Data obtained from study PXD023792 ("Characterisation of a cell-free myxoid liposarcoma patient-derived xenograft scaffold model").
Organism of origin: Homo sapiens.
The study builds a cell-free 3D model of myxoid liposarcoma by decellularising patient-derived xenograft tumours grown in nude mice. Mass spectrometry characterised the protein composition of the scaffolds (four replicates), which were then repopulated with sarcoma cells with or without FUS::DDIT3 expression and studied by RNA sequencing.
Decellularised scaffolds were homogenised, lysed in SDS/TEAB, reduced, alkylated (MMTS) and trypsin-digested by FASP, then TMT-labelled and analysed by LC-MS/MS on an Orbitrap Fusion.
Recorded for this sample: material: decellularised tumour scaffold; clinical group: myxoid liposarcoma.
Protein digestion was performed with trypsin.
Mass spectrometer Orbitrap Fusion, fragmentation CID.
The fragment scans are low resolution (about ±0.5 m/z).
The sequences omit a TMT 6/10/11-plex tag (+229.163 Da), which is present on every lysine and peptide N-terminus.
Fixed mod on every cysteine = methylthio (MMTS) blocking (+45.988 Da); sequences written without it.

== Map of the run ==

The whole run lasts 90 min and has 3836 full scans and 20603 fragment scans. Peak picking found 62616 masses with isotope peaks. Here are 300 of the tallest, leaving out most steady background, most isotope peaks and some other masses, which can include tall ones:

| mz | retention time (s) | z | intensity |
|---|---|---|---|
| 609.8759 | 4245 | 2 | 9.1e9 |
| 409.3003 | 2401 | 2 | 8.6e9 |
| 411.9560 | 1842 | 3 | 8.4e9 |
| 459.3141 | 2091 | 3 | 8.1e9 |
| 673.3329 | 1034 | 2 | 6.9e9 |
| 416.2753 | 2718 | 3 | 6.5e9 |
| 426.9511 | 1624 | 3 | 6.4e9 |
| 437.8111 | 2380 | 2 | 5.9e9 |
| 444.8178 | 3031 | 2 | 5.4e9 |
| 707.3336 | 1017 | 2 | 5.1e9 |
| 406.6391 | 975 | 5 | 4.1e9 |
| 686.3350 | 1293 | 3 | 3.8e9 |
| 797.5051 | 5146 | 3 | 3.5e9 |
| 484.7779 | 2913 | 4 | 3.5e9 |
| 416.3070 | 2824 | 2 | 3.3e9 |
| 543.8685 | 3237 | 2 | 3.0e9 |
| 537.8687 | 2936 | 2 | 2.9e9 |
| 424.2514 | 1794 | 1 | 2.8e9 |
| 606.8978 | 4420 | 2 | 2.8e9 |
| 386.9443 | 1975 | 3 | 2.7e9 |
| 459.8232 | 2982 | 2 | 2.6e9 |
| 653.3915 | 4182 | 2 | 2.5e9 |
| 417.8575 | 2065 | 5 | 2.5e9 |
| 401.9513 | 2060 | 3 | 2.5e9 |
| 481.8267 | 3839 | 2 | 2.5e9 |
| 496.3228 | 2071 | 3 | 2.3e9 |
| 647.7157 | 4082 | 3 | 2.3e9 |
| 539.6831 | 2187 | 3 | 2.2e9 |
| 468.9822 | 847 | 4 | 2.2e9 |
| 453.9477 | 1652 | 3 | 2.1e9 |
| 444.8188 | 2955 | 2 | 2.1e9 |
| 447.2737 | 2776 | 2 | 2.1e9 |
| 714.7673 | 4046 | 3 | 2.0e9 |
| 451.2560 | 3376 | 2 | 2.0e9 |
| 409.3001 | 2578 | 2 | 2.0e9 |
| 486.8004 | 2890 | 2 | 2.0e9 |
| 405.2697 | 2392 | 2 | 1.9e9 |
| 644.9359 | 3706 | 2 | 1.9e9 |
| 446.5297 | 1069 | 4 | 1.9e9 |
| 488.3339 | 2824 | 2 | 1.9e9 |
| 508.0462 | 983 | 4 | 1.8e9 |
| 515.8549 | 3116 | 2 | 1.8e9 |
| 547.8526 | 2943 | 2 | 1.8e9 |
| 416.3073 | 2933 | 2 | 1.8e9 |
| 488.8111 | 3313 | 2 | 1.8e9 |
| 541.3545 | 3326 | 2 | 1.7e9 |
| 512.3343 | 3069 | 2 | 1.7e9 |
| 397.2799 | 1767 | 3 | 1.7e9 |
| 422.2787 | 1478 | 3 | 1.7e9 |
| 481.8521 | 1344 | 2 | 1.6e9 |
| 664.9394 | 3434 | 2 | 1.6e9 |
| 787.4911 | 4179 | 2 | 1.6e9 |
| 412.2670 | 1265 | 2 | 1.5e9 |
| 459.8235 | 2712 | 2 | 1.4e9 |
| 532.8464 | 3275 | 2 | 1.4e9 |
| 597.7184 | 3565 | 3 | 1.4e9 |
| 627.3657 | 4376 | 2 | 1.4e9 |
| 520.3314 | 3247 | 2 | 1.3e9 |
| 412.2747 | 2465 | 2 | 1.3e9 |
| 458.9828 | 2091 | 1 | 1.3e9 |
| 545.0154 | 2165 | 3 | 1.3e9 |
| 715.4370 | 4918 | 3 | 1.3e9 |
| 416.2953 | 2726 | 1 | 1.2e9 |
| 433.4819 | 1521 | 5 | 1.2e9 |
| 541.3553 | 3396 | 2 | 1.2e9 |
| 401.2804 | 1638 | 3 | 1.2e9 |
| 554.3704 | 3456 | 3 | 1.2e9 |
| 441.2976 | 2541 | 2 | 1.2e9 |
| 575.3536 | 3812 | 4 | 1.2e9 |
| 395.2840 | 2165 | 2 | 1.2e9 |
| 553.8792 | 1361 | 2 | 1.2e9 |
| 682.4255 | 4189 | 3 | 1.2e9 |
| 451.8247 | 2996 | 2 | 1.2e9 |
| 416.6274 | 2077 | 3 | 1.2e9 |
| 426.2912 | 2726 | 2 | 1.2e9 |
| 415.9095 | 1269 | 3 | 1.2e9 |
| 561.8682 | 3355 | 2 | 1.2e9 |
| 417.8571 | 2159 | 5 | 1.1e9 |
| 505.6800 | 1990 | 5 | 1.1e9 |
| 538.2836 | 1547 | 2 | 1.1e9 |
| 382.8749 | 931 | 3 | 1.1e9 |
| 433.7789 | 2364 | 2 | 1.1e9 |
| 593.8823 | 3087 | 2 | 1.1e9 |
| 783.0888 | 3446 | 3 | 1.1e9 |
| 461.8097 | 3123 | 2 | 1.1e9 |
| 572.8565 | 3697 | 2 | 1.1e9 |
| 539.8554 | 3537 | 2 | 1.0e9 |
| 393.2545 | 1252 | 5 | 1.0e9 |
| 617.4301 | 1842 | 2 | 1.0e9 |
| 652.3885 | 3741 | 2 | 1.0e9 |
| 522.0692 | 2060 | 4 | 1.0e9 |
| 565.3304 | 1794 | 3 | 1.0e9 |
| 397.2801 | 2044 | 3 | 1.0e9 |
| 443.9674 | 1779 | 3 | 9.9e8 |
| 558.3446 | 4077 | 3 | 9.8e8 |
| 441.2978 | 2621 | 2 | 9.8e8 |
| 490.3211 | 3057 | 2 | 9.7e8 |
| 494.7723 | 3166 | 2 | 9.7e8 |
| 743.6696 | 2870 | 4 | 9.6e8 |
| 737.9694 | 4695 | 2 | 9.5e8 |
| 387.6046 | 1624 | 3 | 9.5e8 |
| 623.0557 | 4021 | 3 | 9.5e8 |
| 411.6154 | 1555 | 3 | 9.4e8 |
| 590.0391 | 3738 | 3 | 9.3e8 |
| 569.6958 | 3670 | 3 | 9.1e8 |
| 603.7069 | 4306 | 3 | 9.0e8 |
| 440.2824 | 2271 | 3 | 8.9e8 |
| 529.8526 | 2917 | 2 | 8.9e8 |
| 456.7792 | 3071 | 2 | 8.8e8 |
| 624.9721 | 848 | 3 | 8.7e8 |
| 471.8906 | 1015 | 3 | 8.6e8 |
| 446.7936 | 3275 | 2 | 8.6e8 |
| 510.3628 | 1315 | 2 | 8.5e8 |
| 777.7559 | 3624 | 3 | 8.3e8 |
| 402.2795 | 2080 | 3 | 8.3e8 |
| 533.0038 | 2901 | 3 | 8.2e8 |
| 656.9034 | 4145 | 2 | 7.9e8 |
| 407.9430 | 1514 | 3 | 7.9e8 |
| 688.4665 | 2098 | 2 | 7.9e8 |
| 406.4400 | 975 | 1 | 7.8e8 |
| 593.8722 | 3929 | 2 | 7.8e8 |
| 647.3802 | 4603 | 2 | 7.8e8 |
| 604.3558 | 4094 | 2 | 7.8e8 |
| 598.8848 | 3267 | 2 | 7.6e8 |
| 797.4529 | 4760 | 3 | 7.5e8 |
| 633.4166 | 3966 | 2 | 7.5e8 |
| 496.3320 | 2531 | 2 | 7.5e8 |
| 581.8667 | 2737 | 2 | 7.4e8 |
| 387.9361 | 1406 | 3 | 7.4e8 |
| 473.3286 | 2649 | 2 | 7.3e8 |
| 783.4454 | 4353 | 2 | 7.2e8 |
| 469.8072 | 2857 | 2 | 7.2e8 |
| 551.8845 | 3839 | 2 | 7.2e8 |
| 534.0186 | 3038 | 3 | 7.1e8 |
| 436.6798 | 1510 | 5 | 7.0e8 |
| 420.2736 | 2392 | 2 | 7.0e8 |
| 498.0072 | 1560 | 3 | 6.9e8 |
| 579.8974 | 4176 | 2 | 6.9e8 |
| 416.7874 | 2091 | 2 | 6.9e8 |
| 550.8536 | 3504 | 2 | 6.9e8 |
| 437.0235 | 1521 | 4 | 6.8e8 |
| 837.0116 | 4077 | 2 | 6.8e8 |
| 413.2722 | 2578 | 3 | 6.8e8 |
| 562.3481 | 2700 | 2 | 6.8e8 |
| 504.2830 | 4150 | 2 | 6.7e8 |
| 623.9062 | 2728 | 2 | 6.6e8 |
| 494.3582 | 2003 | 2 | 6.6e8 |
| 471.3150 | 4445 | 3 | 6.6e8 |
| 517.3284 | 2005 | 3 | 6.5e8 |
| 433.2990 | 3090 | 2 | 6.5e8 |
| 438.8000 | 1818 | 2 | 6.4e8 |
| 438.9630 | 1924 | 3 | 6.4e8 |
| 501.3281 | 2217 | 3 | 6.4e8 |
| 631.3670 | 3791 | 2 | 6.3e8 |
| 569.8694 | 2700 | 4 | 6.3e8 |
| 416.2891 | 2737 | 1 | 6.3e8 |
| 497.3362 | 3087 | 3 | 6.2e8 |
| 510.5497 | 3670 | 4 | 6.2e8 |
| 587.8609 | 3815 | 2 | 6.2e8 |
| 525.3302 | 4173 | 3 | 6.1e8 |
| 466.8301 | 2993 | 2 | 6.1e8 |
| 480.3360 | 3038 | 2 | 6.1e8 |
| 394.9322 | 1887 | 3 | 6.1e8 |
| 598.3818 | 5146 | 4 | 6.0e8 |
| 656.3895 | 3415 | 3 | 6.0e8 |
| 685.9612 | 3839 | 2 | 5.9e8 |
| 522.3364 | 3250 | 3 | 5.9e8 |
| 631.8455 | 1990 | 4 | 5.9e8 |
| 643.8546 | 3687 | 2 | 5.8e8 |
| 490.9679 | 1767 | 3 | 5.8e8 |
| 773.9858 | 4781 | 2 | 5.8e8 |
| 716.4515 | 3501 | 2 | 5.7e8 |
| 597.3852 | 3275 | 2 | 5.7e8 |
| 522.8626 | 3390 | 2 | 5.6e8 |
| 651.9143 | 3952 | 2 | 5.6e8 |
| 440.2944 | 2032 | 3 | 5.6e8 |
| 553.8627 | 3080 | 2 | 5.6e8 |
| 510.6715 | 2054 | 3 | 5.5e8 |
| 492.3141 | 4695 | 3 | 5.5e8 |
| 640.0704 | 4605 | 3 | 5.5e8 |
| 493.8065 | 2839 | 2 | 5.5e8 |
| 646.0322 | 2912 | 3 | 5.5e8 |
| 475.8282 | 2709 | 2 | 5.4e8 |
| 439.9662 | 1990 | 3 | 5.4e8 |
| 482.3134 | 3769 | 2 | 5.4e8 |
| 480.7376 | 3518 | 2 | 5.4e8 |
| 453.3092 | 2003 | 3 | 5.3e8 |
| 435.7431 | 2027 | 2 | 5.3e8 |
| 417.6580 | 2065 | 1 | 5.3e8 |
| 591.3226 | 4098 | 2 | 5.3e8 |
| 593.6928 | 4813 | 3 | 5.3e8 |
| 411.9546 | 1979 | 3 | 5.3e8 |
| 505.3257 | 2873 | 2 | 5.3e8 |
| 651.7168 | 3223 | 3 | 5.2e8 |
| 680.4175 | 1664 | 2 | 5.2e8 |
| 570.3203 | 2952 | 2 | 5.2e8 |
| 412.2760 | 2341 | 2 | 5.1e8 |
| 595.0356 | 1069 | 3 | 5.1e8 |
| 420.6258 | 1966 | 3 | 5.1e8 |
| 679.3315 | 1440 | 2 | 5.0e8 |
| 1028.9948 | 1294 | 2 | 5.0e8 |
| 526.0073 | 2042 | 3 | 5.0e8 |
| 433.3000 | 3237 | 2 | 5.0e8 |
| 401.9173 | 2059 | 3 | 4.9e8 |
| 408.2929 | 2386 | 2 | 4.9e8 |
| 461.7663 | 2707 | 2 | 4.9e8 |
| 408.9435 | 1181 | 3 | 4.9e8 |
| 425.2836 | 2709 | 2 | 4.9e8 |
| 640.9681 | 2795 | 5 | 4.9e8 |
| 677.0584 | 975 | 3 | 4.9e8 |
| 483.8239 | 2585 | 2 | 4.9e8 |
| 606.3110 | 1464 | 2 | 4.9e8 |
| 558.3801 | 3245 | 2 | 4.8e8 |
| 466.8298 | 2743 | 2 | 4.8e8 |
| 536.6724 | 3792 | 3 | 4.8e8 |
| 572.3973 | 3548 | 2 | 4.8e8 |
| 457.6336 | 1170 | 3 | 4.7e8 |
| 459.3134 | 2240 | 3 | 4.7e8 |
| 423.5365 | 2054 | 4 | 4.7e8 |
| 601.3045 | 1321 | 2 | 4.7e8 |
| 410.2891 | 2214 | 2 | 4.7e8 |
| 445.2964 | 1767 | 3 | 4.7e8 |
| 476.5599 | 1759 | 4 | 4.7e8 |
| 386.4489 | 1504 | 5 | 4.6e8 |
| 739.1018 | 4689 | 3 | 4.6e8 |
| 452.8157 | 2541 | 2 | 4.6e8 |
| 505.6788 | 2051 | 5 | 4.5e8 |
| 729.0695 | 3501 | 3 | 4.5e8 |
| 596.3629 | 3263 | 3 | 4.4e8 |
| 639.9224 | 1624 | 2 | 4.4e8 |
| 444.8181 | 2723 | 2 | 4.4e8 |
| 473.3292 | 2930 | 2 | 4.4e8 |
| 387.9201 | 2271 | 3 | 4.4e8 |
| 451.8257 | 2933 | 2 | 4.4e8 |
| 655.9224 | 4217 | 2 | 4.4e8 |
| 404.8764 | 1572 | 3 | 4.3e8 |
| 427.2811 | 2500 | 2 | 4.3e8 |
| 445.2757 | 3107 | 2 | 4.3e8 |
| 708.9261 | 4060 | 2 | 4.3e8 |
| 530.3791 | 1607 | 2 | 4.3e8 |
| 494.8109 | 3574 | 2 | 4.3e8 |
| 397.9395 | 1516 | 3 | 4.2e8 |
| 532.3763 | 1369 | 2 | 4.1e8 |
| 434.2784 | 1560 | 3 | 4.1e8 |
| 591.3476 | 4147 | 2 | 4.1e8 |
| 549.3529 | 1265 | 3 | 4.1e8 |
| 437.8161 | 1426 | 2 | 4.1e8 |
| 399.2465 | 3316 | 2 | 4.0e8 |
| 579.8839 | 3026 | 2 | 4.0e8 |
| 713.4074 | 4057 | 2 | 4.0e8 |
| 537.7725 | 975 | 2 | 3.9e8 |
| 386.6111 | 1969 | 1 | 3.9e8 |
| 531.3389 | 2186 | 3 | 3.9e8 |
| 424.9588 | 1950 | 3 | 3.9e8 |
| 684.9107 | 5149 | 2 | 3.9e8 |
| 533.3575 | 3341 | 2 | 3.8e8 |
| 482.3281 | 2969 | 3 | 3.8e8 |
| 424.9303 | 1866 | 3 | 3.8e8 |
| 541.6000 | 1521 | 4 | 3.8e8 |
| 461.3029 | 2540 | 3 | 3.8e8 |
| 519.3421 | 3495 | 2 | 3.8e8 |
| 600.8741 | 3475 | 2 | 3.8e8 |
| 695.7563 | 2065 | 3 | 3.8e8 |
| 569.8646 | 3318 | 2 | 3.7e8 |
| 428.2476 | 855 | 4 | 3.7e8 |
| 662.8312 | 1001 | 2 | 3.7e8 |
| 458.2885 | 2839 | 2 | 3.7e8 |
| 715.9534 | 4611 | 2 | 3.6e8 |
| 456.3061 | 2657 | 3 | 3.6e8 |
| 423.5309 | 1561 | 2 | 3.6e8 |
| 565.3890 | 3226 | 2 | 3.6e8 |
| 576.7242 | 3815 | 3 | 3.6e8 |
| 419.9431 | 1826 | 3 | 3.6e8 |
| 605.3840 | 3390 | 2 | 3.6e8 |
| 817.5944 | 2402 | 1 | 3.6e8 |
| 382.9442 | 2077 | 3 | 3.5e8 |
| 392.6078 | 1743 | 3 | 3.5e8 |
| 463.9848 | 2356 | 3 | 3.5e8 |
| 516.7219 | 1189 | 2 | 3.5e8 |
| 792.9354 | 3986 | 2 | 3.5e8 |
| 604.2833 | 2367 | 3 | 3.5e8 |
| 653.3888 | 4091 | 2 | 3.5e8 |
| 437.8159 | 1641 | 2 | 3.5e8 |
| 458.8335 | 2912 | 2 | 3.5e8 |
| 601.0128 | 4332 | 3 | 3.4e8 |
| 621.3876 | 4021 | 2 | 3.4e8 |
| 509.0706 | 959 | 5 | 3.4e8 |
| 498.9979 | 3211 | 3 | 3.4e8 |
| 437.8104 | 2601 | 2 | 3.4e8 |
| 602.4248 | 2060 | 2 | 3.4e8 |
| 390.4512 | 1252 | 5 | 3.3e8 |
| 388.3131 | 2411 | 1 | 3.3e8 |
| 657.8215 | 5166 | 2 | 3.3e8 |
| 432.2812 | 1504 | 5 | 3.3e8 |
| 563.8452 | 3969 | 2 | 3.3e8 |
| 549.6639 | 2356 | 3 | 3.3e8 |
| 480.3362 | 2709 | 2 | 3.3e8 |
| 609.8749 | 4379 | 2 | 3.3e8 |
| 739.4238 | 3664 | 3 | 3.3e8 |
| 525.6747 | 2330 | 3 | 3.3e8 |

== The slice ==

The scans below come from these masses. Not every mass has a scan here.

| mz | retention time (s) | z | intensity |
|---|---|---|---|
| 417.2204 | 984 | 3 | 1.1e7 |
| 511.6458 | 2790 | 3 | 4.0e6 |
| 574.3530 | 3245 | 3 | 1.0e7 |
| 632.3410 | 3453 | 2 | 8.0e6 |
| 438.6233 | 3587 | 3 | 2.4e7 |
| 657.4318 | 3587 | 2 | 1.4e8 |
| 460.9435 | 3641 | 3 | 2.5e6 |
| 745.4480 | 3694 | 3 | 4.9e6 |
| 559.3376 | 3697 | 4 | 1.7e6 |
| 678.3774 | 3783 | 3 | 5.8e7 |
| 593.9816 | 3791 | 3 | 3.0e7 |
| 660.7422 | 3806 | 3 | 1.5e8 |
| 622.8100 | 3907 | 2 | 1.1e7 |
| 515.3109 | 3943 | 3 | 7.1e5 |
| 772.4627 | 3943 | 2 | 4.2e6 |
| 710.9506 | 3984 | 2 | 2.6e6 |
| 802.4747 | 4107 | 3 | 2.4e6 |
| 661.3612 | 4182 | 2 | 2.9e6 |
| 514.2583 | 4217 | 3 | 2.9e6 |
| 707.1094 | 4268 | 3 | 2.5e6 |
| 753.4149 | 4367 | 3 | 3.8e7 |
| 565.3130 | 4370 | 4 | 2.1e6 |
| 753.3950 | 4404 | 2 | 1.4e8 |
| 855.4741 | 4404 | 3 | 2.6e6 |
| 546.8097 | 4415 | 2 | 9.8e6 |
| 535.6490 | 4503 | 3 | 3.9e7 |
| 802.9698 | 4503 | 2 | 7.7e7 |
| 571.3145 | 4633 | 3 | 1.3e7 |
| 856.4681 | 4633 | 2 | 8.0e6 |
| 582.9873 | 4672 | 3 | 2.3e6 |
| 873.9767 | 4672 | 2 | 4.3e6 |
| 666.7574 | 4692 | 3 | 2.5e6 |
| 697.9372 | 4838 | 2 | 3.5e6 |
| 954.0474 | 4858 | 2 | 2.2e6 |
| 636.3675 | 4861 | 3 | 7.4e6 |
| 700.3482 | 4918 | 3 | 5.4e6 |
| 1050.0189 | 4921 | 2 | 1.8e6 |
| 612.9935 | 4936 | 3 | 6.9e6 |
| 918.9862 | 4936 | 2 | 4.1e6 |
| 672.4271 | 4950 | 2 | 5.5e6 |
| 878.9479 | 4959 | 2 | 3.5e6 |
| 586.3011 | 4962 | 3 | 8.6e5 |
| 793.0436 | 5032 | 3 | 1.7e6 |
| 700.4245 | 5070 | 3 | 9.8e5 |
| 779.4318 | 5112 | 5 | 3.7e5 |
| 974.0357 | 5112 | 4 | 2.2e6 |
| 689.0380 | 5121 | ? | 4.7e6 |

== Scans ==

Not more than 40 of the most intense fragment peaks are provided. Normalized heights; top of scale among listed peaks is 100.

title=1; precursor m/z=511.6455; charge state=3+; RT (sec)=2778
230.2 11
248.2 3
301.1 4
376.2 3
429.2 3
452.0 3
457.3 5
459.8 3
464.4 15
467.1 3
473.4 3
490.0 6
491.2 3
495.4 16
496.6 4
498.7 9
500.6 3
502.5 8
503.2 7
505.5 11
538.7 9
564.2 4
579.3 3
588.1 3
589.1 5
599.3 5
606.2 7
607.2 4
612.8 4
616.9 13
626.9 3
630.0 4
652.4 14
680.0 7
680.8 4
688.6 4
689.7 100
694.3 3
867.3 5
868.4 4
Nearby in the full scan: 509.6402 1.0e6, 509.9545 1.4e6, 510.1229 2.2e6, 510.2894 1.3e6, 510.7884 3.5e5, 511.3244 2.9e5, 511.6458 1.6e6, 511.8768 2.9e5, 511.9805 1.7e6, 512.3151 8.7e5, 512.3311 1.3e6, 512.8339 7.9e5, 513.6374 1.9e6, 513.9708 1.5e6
First choice: AGVCPPKK
Certainty: 0.95
Close rivals: none close
Labelled peaks:
b1+	301.1
y1+	376.2
a3+	429.2
b3+	457.3
y4++	464.4
precursor-H2O+++	505.5
y5++	538.7
b4+	606.2
y7++	616.9

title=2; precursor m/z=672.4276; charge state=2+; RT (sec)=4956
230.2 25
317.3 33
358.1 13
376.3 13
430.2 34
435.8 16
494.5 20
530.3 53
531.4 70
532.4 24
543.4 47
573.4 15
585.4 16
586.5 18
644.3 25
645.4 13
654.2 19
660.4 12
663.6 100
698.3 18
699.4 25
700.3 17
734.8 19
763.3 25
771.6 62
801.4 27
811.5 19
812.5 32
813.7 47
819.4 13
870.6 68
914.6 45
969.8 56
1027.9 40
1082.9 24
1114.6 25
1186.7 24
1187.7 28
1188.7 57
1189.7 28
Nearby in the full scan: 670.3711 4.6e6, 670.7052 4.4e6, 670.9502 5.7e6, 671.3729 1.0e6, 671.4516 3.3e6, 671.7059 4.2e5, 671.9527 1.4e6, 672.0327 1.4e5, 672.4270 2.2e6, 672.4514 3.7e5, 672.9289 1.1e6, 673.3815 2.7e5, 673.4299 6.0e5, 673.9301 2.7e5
First choice: SLLEVVVLSR
Certainty: 0.99
Close rivals: none close
Labelled peaks:
b1+	317.3
b2+	430.2
b3+	543.4
y5+	573.4
a4+	644.3
precursor-H2O++	663.6
b5+	771.6
y7+	801.4
b6+	870.6
y8+	914.6
b7+	969.8
y9+	1027.9
b8+	1082.9

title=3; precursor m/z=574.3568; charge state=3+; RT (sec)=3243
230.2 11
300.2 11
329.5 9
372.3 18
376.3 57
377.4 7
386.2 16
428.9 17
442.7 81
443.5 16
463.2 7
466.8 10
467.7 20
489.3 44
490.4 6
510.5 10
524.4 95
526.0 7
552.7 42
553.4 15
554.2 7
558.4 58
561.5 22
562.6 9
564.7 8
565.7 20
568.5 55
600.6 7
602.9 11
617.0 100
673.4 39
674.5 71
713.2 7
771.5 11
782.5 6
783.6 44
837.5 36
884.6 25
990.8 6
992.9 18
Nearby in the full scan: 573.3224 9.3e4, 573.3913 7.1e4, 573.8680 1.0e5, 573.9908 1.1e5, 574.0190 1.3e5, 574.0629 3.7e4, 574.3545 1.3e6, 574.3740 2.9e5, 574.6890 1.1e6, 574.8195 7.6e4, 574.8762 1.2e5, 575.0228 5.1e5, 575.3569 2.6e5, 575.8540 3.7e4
First choice: RASNLLYGQLK
Certainty: 0.99
Close rivals: none close
Labelled peaks:
y1+	376.3
y1+ isotope	377.4
b1+ or b5++	386.2
b6++	442.7
y2+	489.3
y2+ isotope	490.4
b7++	524.4
b8++	552.7
precursor-H2O+++	568.5
y3-NH3+	600.6
b9++	617.0
b10++	673.4
y4+	674.5
b5+	771.5
y5+	837.5
b6+	884.6

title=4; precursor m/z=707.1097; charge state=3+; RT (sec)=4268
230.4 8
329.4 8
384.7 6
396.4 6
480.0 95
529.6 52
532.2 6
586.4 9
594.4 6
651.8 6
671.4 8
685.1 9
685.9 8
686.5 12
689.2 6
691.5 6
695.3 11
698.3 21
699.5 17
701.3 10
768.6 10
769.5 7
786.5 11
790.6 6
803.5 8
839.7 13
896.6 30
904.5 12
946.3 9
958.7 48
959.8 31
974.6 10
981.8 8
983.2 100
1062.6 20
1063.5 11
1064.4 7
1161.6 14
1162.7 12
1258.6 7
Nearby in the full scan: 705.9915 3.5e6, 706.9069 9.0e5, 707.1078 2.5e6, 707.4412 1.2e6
First choice: VLSGISFEVPAGKK
Certainty: 0.99
Close rivals: none close
Labelled peaks:
b1+	329.4
y5++	480.0
y6++	529.6
b4+	586.4
y7++	594.4
b12-H2O++	685.1
precursor-H2O+++	701.3
b6+	786.5
y3+	790.6
y12++	839.7
y5+	958.7
y5+ isotope	959.8
b8+	1062.6
b8+ isotope	1063.5
b9+	1161.6
b9+ isotope	1162.7
b10+	1258.6

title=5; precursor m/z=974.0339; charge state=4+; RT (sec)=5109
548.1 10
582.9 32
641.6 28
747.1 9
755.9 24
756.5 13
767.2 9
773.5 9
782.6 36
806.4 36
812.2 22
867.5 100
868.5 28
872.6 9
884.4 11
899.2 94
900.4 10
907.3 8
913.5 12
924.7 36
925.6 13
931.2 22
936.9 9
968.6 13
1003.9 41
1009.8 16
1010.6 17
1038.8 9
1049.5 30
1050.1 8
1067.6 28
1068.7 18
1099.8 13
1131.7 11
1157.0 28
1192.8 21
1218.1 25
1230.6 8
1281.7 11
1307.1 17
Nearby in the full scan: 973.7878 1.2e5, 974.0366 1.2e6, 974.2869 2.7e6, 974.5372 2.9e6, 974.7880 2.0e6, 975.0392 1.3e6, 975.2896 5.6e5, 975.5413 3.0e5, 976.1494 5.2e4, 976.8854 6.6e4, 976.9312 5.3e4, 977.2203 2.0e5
First choice: AQAVLQAVTAVQTANTPLSGTTVSESAVTPAQSPVLR
Certainty: 0.90
Close rivals: none close
Labelled peaks:
y8+	867.5
y8+ isotope	868.5
b16++	899.2
y9+	968.6
b18++	1003.9
b8+	1010.6
b19-H2O++	1038.8
y21++	1049.5
y10+	1067.6
y10+ isotope	1068.7
y22++	1099.8
y23++	1157.0
b11+	1281.7
y26++	1307.1

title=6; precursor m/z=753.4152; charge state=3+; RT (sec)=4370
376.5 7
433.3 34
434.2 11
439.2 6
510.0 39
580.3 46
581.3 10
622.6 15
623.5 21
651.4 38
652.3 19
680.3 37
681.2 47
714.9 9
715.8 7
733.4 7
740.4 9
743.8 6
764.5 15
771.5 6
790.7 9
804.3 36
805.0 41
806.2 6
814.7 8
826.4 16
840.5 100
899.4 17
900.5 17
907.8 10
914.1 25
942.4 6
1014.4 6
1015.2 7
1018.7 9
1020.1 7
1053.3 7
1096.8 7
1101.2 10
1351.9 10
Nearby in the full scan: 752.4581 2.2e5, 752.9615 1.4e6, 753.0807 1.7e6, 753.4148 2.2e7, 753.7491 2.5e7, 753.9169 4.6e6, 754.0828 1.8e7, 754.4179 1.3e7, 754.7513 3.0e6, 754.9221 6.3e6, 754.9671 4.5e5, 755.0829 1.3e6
First choice: KVFANPEDCVAFGK
Certainty: 0.99
Close rivals: none close
Labelled peaks:
y2+	433.3
y2+ isotope	434.2
b5++	510.0
y3+	580.3
y3+ isotope	581.3
y4+	651.4
y4+ isotope	652.3
b8++	680.3
y5-NH3+	733.4
b10++	804.3
y6+	899.4
y7+	1014.4
b5+	1018.7

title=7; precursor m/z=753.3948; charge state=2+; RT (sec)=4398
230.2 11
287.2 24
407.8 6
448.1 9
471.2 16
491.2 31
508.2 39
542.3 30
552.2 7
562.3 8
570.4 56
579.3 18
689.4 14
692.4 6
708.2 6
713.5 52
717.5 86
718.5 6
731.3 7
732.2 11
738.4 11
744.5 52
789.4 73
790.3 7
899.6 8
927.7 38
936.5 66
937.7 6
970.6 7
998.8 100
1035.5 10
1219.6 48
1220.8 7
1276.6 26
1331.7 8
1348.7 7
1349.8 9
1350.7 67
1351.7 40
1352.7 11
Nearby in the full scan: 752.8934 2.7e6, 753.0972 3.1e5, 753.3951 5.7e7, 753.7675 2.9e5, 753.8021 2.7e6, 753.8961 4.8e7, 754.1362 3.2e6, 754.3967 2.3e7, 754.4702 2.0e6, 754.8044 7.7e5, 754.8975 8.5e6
First choice: GPSVFPLAPCSR
Certainty: 0.99
Close rivals: none close
Labelled peaks:
b1+	287.2
b3+	471.2
y4-NH3+	491.2
y4+	508.2
a4+	542.3
b4-H2O+	552.2
b4+	570.4
y5+	579.3
a5+	689.4
y6+	692.4
b5+	717.5
b5+ isotope	718.5
precursor-H2O++	744.5
y7+	789.4
y7+ isotope	790.3
a7+	899.6
b7+	927.7
y8+	936.5
y8+ isotope	937.7
a8+	970.6
b8+	998.8
y9+	1035.5
y11+	1219.6
y11+ isotope	1220.8
b11+	1331.7

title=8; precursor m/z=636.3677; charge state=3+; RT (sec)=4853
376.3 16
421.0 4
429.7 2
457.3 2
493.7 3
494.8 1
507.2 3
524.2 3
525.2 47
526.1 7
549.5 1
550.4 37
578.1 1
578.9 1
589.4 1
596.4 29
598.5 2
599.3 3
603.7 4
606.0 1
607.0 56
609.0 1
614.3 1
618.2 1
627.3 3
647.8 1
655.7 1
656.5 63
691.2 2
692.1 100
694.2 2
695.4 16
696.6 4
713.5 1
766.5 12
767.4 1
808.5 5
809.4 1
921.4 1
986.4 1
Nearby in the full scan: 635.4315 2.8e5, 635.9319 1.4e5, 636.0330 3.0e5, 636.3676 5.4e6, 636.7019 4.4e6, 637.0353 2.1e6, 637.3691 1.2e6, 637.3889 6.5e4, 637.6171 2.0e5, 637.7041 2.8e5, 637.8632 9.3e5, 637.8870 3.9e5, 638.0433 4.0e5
First choice: QVAASTAQLLVACK
Certainty: 0.99
Close rivals: none close
Labelled peaks:
y1+	376.3
b7-H2O++	421.0
b8++	493.7
y2-H2O+	507.2
y2+	525.2
y2+ isotope	526.1
b9++	550.4
y3+	596.4
b4+	599.3
b10++	607.0
b11++	656.5
b12++	692.1
y4+	695.4
y4+ isotope	696.6
b13++ or y13-H2O++	766.5
y5+	808.5
y5+ isotope	809.4

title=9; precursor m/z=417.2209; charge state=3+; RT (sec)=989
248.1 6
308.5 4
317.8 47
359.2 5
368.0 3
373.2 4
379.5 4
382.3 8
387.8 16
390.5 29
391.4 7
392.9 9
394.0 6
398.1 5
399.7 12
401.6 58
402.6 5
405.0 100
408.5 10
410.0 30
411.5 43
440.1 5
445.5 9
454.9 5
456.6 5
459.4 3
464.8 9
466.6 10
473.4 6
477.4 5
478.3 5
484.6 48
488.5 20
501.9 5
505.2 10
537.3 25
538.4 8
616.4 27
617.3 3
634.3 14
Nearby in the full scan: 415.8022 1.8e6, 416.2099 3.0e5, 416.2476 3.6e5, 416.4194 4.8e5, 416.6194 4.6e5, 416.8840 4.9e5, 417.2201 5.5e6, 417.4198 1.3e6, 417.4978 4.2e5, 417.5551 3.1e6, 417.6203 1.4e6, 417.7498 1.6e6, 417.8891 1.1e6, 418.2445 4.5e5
First choice: EEQPPQHR
Certainty: 0.99
Close rivals: none close
Labelled peaks:
y5++	317.8
b1+	359.2
precursor-H2O+++	411.5
y3+	440.1
y4+	537.3
b3+	616.4
b3+ isotope	617.3
y5+	634.3

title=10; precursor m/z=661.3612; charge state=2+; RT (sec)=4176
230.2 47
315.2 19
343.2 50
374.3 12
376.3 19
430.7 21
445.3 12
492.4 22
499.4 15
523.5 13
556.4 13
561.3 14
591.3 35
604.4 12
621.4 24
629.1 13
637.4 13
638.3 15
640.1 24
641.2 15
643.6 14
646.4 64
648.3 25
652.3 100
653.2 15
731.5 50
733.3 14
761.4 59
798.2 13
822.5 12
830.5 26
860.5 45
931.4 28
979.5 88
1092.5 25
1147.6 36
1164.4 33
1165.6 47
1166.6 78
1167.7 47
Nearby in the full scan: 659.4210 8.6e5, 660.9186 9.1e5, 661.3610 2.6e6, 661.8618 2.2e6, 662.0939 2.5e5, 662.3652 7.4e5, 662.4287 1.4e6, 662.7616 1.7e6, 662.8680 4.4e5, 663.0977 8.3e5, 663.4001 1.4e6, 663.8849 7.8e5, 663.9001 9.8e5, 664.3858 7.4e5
First choice: LCVGIVASER
Certainty: 0.99
Close rivals: none close
Labelled peaks:
a1+	315.2
b1+	343.2
b2+	492.4
y5+	561.3
b3+	591.3
b4+	648.3
precursor-H2O++	652.3
y7+	731.5
b5+	761.4
y8+	830.5
b6+	860.5
b7+	931.4
y9+	979.5
b9+	1147.6

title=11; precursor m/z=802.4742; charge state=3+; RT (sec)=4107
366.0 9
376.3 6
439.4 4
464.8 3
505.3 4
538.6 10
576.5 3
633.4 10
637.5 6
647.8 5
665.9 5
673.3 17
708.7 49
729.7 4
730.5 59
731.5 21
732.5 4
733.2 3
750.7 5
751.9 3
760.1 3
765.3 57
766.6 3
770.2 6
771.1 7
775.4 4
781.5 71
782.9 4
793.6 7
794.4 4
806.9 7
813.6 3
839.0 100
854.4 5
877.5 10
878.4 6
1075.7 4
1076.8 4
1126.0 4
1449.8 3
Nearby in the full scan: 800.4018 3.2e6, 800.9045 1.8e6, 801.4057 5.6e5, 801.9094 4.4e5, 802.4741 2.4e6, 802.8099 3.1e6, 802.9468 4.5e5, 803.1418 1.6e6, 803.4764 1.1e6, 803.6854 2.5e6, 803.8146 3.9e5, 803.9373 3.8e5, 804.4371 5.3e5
First choice: LKEVFPTAALM(+15.99)PGAEK
Certainty: 0.99
Close rivals: none close
Labelled peaks:
y5++	366.0
y1+	376.3
y6++	439.4
b4++	464.8
y2+	505.3
b5++	538.6
y4+	633.4
b7++	637.5
y11++	665.9
b8++	673.3
b9++	708.7
y5+	730.5
y5+ isotope	731.5
b10++	765.3
y6+	877.5
y6+ isotope	878.4
b5+	1075.7

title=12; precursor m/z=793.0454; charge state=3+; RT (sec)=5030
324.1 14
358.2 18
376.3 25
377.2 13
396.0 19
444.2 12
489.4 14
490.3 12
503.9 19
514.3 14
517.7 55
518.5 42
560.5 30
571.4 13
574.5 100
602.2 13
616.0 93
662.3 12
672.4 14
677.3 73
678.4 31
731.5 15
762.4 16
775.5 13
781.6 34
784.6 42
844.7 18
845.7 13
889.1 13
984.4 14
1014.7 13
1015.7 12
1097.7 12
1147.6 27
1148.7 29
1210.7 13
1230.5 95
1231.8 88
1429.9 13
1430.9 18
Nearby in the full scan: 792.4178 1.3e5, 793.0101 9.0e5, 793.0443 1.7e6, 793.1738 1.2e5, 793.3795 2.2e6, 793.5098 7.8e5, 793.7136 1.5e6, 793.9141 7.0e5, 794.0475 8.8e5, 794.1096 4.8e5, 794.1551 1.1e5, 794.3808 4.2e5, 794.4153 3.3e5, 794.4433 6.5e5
First choice: FHYLPFLPSTEDVYDCR
Certainty: 0.99
Close rivals: none close
Labelled peaks:
y2+	324.1
b4++	396.0
b5++	444.2
b2+	514.3
b6++	517.7
b7++	574.5
y4+	602.2
y10++	616.0
y11++	672.4
b3+	677.3
b3+ isotope	678.4
a4+	762.4
b11++	781.6
b7+	1147.6
y10+	1230.5

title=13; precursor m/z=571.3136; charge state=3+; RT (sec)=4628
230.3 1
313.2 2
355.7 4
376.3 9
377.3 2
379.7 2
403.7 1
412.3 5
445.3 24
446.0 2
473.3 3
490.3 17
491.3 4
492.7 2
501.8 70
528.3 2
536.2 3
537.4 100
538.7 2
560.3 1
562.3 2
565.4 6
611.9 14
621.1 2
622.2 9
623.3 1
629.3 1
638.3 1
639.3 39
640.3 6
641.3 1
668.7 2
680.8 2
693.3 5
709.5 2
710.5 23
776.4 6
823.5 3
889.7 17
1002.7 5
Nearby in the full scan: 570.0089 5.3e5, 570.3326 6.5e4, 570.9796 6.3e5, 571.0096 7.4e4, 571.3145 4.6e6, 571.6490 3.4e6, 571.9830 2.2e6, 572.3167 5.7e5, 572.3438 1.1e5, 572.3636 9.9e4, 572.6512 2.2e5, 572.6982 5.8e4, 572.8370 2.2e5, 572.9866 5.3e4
First choice: NTPSFLIACNK
Certainty: 0.99
Close rivals: none close
Labelled peaks:
y4++	355.7
y1+	376.3
y1+ isotope	377.3
y5++	412.3
b2+ or b6++	445.3
y2-NH3+	473.3
y2+	490.3
y2+ isotope	491.3
b7++	501.8
b8-H2O++	528.3
b8++	537.4
precursor-H2O+++	565.4
b9++	611.9
y3-NH3+	622.2
y3-NH3+ isotope	623.3
y3+	639.3
y3+ isotope	640.3
y4-NH3+	693.3
y4+	710.5
b5+	776.4
y5+	823.5
b6+	889.7
b7+	1002.7

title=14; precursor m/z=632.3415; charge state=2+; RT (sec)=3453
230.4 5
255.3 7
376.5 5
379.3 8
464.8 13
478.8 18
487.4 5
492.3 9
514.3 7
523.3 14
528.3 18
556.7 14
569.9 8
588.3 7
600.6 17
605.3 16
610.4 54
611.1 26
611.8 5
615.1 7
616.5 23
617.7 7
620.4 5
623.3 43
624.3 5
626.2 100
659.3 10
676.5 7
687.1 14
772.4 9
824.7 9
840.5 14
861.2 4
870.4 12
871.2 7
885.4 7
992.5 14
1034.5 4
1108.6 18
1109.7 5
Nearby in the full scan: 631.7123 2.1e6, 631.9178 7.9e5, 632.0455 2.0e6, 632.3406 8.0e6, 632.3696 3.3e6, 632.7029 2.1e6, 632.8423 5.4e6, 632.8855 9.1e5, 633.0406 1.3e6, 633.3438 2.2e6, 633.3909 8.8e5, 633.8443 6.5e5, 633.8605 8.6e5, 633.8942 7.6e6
First choice: CLIATGGTPR
Certainty: 0.99
Close rivals: none close
Labelled peaks:
y2-NH3+	255.3
b1+	379.3
y5+	487.4
b2+	492.3
y6+	588.3
b3+	605.3
precursor-H2O++	623.3
y7+	659.3
b4+	676.5
y8+	772.4
y9+	885.4
b8+	992.5

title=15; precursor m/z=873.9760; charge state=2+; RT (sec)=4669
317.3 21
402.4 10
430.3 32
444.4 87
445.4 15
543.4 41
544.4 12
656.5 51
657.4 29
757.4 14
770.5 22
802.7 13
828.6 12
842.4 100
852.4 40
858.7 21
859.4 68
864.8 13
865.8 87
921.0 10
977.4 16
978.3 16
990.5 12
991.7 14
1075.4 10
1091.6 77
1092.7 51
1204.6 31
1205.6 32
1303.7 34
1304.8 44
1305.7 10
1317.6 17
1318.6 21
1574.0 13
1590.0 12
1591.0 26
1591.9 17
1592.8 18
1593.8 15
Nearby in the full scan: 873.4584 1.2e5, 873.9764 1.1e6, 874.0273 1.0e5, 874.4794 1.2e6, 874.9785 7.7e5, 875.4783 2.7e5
First choice: SILLNCATPDAVVR
Certainty: 0.99
Close rivals: none close
Labelled peaks:
b1+	317.3
a2+	402.4
b2+	430.3
y4+	444.4
y4+ isotope	445.4
b3+	543.4
b3+ isotope	544.4
b4+ or y6+	656.5
y7+	757.4
b5+	770.5
y8+	828.6
precursor-H2O++	864.8
precursor-NH3++	865.8
y9+	977.4
b7+	990.5
b8+ or y10+	1091.6
y11+	1204.6
b10+	1303.7
y12+	1317.6

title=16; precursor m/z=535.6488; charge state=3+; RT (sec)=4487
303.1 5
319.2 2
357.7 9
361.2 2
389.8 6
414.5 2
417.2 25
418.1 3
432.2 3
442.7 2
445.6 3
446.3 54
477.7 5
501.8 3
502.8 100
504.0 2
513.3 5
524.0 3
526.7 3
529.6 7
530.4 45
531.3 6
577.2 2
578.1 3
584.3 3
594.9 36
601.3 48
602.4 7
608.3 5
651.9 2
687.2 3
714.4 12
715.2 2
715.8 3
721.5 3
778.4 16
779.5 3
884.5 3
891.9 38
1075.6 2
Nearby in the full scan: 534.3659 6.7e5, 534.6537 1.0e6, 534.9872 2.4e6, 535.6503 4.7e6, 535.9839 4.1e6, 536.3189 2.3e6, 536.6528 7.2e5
First choice: TNYLGLLAINQR
Certainty: 0.99
Close rivals: none close
Labelled peaks:
y2+	303.1
y6++	357.7
y7++	414.5
y3+	417.2
y3+ isotope	418.1
y8++	442.7
b6++	446.3
b7++	502.8
y4-NH3+	513.3
y4+	530.4
y4+ isotope	531.3
y5-NH3+	584.3
b9++	594.9
y5+	601.3
y5+ isotope	602.4
b3+	608.3
b10++	651.9
y6+	714.4
b4+	721.5
b5+	778.4
b5+ isotope	779.5
y8+	884.5
b8+	1075.6

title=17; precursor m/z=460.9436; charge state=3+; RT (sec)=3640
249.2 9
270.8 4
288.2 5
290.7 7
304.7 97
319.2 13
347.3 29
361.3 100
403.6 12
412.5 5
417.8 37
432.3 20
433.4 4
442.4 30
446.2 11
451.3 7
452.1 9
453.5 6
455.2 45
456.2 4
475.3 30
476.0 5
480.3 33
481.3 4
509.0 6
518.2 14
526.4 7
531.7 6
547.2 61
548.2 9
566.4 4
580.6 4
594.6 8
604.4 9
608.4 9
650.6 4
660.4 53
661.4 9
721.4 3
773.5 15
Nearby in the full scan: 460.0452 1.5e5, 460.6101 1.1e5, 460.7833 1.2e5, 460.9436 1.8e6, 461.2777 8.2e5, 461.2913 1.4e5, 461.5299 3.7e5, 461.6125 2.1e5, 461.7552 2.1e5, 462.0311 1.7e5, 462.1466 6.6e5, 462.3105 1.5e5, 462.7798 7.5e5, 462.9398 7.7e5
First choice: LHQLLDLSGR
Certainty: 0.99
Close rivals: none close
Labelled peaks:
b3++	304.7
y3+	319.2
y9+++	347.3
b4++	361.3
b5++	417.8
y4+	432.3
y4+ isotope	433.4
y8++	451.3
precursor-H2O+++	455.2
b6++	475.3
b2+	480.3
b2+ isotope	481.3
y5+	547.2
y5+ isotope	548.2
b8-H2O++	566.4
b3+	608.4
y6+	660.4
y6+ isotope	661.4
b4+	721.4
y7+	773.5

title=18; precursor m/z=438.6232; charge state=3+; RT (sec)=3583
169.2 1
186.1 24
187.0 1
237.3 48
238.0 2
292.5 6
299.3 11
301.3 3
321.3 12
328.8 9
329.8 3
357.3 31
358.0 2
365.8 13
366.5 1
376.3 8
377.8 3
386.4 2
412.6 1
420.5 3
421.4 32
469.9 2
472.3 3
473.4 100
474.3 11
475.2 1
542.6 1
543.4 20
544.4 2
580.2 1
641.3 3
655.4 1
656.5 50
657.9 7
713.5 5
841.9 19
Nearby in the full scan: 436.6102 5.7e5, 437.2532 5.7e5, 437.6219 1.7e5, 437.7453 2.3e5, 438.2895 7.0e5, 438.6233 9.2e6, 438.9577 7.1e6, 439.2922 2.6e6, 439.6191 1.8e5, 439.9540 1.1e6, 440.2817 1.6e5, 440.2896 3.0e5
First choice: IASGVIAPK
Certainty: 0.90
Close rivals: none close
Labelled peaks:
y2++	237.3
y1+	376.3
b7++	421.4
y2+	473.4
y2+ isotope	474.3
b7+	841.9

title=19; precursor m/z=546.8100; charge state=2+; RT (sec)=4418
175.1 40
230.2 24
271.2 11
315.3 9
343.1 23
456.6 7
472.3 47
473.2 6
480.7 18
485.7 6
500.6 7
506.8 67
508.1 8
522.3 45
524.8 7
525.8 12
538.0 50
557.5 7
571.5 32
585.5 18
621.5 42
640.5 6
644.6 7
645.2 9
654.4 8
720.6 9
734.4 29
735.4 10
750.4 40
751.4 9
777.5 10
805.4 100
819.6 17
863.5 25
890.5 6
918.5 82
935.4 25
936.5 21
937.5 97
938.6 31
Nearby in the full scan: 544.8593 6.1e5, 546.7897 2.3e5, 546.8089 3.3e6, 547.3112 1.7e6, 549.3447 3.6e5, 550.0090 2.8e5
First choice: LEICALR
Certainty: 0.85
Close rivals: LELCALR (prob. 0.15)
I/L variants: identical fragment masses.
Labelled peaks under the best match:
y1+	175.1
y2-NH3+	271.2
a1+	315.3
b1+	343.1
b2+	472.3
b2+ isotope	473.2
y4+	508.1
precursor-H2O++	538.0
a3+	557.5
b3+	585.5
y5+	621.5
b4+	734.4
b4+ isotope	735.4
y6+	750.4
y6+ isotope	751.4
b5+	805.4
a6+	890.5
b6+	918.5

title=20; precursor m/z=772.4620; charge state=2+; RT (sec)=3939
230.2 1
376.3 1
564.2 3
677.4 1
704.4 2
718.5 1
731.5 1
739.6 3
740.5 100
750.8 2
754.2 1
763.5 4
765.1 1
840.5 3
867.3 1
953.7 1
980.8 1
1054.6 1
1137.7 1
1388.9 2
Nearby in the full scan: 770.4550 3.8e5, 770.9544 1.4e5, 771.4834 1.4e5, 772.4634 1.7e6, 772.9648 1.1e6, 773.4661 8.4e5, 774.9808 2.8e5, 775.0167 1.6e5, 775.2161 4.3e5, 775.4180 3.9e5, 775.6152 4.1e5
First choice: LM(+15.99)TIYLSTK
Certainty: 0.90
Close rivals: none close
Labelled peaks:
y1+	376.3
y3+	564.2
b4+	704.4
precursor-H2O++	763.5
y5+	840.5

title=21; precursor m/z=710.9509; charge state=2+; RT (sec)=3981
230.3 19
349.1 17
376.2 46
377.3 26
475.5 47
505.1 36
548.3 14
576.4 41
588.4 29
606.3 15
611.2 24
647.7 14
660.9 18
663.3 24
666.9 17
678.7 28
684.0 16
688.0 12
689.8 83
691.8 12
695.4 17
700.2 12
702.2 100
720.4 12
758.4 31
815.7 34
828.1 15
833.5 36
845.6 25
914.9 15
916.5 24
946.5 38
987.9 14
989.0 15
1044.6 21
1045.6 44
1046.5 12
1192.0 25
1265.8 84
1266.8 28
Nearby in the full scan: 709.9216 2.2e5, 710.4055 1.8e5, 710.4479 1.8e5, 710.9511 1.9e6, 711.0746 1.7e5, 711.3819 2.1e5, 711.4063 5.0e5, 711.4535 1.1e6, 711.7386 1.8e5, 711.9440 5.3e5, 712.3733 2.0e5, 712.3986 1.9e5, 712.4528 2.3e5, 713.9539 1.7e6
First choice: FQASGLIVK
Certainty: 0.99
Close rivals: none close
Labelled peaks:
a1+	349.1
y1+	376.2
y2+	475.5
b2+	505.1
a3+	548.3
b3+	576.4
y3+	588.4
b4+	663.3
precursor-H2O++	702.2
b5+	720.4
y5+	758.4
b6+	833.5
y6+	845.6
y7+	916.5
b7+	946.5
y8+	1044.6
b8+	1045.6
b8+ isotope	1046.5

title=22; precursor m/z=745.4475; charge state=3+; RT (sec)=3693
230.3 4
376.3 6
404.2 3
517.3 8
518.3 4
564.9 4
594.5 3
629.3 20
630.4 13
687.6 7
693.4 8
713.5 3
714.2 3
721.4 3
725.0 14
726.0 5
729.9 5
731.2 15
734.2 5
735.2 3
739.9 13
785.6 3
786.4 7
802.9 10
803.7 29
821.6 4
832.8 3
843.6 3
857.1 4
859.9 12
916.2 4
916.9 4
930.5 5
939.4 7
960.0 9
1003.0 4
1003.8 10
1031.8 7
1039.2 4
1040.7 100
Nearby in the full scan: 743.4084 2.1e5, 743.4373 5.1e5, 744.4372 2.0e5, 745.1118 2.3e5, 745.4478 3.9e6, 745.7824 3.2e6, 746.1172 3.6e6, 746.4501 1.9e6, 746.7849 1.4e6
First choice: SSLIGVGYTQTLRPGVK
Certainty: 0.99
Close rivals: none close
Labelled peaks:
b2+	404.2
b3+	517.3
y4+	629.3
y11++	725.0
y5+	785.6
b6+	786.4
y13++	802.9
b13++	803.7
b7+	843.6
y14++	859.9
y15++	916.2
y16++	960.0

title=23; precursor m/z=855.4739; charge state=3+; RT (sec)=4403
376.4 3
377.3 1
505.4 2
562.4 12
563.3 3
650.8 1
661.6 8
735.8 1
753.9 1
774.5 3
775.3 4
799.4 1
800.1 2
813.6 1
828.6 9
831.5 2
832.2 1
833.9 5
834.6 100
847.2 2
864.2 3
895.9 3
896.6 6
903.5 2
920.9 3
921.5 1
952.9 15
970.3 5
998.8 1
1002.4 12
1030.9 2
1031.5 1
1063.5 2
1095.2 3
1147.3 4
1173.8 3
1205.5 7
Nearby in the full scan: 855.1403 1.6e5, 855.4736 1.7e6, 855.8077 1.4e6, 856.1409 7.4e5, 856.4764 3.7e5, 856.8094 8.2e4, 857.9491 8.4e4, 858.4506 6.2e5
First choice: FGM(+15.99)KPYTSFQELVGEK
Certainty: 0.99
Close rivals: none close
Labelled peaks:
y1+	376.4
y3+	562.4
y4+	661.6
y5+	774.5
b10++	831.5
b11++	895.9
b12++	952.9
b13++	1002.4

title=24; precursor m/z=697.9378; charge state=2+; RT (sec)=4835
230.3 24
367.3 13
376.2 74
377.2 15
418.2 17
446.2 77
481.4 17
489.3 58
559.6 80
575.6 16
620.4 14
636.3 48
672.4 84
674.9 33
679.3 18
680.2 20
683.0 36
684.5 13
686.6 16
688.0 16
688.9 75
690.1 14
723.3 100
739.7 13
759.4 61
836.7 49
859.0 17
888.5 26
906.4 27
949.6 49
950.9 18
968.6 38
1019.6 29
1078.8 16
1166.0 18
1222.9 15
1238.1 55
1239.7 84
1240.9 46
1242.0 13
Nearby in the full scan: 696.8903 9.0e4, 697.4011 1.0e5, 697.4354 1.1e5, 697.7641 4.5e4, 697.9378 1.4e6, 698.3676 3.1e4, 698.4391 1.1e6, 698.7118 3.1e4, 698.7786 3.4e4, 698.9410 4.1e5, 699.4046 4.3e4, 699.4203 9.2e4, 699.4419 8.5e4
First choice: SELLSFIK
Certainty: 0.99
Close rivals: none close
Labelled peaks:
y1+	376.2
y1+ isotope	377.2
a2+	418.2
b2+	446.2
y2+	489.3
y3+	636.3
b4+	672.4
precursor-H2O++	688.9
y4+	723.3
b5+	759.4
y5+	836.7
b6-H2O+	888.5
b6+	906.4
y6+	949.6
b7+	1019.6
y7+	1078.8

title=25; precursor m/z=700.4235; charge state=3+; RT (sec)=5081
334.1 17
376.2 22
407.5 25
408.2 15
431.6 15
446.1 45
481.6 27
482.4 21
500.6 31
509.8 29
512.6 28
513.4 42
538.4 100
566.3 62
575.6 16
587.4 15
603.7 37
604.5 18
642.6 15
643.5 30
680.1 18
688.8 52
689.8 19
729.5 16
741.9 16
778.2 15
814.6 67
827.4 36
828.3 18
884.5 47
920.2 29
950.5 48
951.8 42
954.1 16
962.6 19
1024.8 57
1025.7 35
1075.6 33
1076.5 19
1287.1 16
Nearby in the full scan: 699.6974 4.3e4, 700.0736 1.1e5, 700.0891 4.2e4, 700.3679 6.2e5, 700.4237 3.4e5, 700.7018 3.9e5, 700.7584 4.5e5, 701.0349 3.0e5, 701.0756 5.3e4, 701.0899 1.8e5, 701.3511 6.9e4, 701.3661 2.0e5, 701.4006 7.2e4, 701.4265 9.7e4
First choice: LM(+15.99)VSGSAALPLPVLEK
Certainty: 0.90
Close rivals: none close
Labelled peaks:
y1+	376.2
y5++	408.2
b9++	538.4
b11++	643.5
b13++	741.9
y5+	814.6
b8+	962.6
y7+	1024.8
y7+ isotope	1025.7
b9+	1075.6
b9+ isotope	1076.5

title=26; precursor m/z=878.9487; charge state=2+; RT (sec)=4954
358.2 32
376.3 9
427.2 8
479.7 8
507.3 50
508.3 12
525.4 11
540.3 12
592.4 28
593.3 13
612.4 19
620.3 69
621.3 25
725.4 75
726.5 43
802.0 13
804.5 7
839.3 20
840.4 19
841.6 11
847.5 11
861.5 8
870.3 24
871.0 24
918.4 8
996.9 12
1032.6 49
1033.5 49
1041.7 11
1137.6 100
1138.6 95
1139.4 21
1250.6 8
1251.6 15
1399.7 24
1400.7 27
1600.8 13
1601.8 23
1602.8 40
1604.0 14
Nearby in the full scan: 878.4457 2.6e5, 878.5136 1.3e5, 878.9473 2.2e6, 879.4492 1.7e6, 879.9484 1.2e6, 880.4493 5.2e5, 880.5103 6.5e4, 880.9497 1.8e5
First choice: QCLPSLDLSCK
Certainty: 0.99
Close rivals: none close
Labelled peaks:
b1+	358.2
y1+	376.3
b2+	507.3
b2+ isotope	508.3
y2+	525.4
a3+	592.4
y3+	612.4
b3+	620.3
b3+ isotope	621.3
y4+	725.4
y4+ isotope	726.5
b5+	804.5
y5+	840.4
y5+ isotope	841.6
precursor-H2O++	870.3
b7+	1032.6
y8+	1137.6
y9+	1250.6
y10+	1399.7
y10+ isotope	1400.7

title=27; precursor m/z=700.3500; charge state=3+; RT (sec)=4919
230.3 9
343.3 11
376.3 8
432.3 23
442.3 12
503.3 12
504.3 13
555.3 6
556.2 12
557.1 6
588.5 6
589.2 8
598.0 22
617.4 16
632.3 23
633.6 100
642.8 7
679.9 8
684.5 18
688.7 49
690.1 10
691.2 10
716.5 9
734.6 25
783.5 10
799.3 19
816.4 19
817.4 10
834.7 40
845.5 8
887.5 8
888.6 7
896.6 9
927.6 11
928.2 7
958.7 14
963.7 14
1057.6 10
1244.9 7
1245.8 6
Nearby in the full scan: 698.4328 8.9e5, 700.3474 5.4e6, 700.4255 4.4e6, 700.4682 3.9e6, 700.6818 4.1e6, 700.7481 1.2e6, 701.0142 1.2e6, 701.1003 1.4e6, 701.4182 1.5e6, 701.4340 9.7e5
First choice: AVCM(+15.99)LSNTTAIAEAWAR
Certainty: 0.90
Close rivals: none close
Labelled peaks:
y3+	432.3
y4+	503.3
b8++	556.2
b9-H2O++	598.0
y5+	632.3
b10-H2O++	633.6
b11-H2O++	690.1
b12++	734.6
y7-NH3+ or b13++	799.3
y7+	816.4
y7+ isotope	817.4
b14++	834.7
y8+	887.5
b6+	896.6
b15++	927.6

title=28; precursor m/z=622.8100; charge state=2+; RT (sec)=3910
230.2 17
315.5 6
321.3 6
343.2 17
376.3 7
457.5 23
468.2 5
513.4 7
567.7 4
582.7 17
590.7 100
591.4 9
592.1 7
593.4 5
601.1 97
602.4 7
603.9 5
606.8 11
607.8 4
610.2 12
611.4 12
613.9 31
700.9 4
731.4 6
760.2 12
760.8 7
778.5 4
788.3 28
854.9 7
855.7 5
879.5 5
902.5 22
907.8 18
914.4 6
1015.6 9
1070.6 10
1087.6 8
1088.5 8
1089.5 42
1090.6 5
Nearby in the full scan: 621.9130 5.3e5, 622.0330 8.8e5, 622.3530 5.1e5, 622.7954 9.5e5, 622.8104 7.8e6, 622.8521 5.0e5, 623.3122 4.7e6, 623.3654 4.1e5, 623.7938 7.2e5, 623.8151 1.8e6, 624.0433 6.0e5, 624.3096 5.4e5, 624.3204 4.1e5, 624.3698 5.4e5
First choice: LNPGCFYR
Certainty: 0.99
Close rivals: none close
Labelled peaks:
a1+	315.5
y2-NH3+	321.3
b1+	343.2
b2+	457.5
y3-NH3+	468.2
b4-H2O+	593.4
b4+	611.4
precursor-H2O++	613.9
b5+	760.2
y6+	788.3
a6+	879.5
y7+	902.5
b7+	1070.6

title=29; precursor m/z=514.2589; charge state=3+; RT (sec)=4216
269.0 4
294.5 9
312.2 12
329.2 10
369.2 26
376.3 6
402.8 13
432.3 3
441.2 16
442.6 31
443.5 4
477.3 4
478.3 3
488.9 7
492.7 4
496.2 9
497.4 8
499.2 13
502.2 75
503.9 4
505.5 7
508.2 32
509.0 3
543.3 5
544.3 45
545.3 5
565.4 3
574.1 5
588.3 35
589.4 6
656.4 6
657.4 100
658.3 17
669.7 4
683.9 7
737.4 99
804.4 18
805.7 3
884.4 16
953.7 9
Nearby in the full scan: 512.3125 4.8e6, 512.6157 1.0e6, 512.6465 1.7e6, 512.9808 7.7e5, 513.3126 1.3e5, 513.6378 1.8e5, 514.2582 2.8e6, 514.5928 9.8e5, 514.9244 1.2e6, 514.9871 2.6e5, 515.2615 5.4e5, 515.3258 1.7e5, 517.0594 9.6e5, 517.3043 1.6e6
First choice: VTNLFCFEHR
Certainty: 0.99
Close rivals: none close
Labelled peaks:
y4++	294.5
y2+	312.2
b1+	329.2
y5++	369.2
b5++	402.8
y3+	441.2
y6++	442.6
b6++	477.3
y7++	499.2
precursor-H2O+++	508.2
b3+	544.3
b3+ isotope	545.3
y4+	588.3
y4+ isotope	589.4
b4+	657.4
b4+ isotope	658.3
b9++	683.9
y5+	737.4
b5+	804.4
y6+	884.4
b6+	953.7

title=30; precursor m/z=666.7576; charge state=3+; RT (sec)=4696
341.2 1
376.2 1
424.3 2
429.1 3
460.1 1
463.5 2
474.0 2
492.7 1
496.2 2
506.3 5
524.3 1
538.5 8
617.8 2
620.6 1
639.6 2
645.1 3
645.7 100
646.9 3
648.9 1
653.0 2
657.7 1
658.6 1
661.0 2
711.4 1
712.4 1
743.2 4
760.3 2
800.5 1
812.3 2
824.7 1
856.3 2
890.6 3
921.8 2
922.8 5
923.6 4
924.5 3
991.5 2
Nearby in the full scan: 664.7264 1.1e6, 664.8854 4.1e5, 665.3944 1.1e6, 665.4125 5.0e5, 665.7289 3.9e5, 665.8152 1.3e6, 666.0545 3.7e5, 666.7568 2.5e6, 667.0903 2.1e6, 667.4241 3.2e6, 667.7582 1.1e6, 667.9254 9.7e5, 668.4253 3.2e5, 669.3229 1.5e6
First choice: KLM(+15.99)VEPLQAILIR
Certainty: 0.90
Close rivals: none close
Labelled peaks:
b4++	474.0
b5++	538.5
precursor-H2O+++	661.0
b9++	743.2
b11++	856.3

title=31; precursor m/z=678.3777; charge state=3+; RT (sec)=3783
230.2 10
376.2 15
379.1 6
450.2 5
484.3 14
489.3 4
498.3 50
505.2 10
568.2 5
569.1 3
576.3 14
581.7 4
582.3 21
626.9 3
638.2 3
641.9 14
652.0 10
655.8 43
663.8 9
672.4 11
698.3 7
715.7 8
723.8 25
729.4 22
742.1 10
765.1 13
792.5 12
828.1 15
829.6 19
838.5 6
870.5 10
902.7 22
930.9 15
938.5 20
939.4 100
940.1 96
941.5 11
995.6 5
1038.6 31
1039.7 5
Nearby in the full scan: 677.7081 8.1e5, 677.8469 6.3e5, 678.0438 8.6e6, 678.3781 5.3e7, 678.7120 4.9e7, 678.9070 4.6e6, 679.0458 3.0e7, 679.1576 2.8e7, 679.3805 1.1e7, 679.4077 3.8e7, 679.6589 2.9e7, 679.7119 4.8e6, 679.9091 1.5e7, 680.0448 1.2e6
First choice: CATSKPAFFAEK
Certainty: 0.99
Close rivals: none close
Labelled peaks:
y1+	376.2
b1+	379.1
b2+	450.2
b5++	498.3
y2+	505.2
y3+	576.3
b7++	582.3
b4+	638.2
b8++	655.8
precursor-H2O+++	672.4
y8++	698.3
b9++	729.4
y9++	742.1
b10++	765.1
y10++	792.5
y11++	828.1
b11++	829.6
y5+	870.5
y6+	941.5
b5+	995.6
y7+	1038.6
y7+ isotope	1039.7

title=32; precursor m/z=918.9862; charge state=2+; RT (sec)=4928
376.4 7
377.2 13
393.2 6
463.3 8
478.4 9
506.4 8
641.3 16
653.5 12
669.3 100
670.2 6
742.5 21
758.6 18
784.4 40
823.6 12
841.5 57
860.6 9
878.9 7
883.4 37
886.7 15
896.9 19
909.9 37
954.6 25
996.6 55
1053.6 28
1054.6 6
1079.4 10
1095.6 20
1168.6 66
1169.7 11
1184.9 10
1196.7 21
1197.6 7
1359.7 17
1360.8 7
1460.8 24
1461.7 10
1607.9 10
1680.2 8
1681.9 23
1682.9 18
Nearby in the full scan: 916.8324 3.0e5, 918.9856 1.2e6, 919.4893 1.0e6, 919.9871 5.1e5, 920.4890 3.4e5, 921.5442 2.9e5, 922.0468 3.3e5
First choice: FTYTVLVDGCSK
Certainty: 0.99
Close rivals: none close
Labelled peaks:
y1+	376.4
b1+	377.2
y2+	463.3
b2+	478.4
b3+	641.3
y4+	669.3
y4+ isotope	670.2
b4+	742.5
y5+	784.4
b5-H2O+	823.6
b5+	841.5
y6+	883.4
precursor-H2O++	909.9
b6+	954.6
y7+	996.6
b7+	1053.6
b7+ isotope	1054.6
y8+	1095.6
b8+	1168.6
b8+ isotope	1169.7
y9+	1196.7
y9+ isotope	1197.6
y10+	1359.7
y10+ isotope	1360.8
y11+	1460.8
b11+	1461.7

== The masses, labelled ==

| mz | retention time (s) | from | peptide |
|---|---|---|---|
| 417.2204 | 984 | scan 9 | EEQPPQHR |
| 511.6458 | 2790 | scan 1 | AGVCPPKK |
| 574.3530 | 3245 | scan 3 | RASNLLYGQLK |
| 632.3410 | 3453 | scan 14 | CLIATGGTPR |
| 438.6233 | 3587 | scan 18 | IASGVIAPK |
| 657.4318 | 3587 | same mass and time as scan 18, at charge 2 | IASGVIAPK |
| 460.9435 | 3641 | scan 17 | LHQLLDLSGR |
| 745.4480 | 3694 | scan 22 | SSLIGVGYTQTLRPGVK |
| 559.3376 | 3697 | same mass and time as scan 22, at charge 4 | SSLIGVGYTQTLRPGVK |
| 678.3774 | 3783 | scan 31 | CATSKPAFFAEK |
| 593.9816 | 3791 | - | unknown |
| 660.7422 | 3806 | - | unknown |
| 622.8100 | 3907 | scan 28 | LNPGCFYR |
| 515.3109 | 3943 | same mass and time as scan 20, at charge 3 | LM(+15.99)TIYLSTK |
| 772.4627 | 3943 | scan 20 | LM(+15.99)TIYLSTK |
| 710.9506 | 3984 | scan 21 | FQASGLIVK |
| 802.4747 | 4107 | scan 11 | LKEVFPTAALM(+15.99)PGAEK |
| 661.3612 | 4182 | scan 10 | LCVGIVASER |
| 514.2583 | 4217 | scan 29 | VTNLFCFEHR |
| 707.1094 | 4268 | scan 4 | VLSGISFEVPAGKK |
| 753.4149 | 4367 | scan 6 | KVFANPEDCVAFGK |
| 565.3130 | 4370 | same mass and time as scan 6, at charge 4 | KVFANPEDCVAFGK |
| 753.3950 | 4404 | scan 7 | GPSVFPLAPCSR |
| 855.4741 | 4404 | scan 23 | FGM(+15.99)KPYTSFQELVGEK |
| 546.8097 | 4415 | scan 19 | LEICALR |
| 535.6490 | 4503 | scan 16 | TNYLGLLAINQR |
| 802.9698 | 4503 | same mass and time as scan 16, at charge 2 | TNYLGLLAINQR |
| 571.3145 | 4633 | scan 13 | NTPSFLIACNK |
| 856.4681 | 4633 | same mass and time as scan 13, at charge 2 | NTPSFLIACNK |
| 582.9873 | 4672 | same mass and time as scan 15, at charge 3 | SILLNCATPDAVVR |
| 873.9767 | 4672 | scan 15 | SILLNCATPDAVVR |
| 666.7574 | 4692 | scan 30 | KLM(+15.99)VEPLQAILIR |
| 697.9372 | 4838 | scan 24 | SELLSFIK |
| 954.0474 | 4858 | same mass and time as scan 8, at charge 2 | QVAASTAQLLVACK |
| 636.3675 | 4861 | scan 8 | QVAASTAQLLVACK |
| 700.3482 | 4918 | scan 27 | AVCM(+15.99)LSNTTAIAEAWAR |
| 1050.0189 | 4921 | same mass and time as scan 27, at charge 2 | AVCM(+15.99)LSNTTAIAEAWAR |
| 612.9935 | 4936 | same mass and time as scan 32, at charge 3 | FTYTVLVDGCSK |
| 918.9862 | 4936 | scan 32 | FTYTVLVDGCSK |
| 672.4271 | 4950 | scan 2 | SLLEVVVLSR |
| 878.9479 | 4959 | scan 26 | QCLPSLDLSCK |
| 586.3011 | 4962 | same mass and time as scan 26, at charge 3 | QCLPSLDLSCK |
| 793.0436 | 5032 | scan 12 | FHYLPFLPSTEDVYDCR |
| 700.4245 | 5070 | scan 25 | LM(+15.99)VSGSAALPLPVLEK |
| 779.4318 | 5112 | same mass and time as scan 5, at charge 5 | AQAVLQAVTAVQTANTPLSGTTVSESAVTPAQSPVLR |
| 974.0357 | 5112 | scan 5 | AQAVLQAVTAVQTANTPLSGTTVSESAVTPAQSPVLR |
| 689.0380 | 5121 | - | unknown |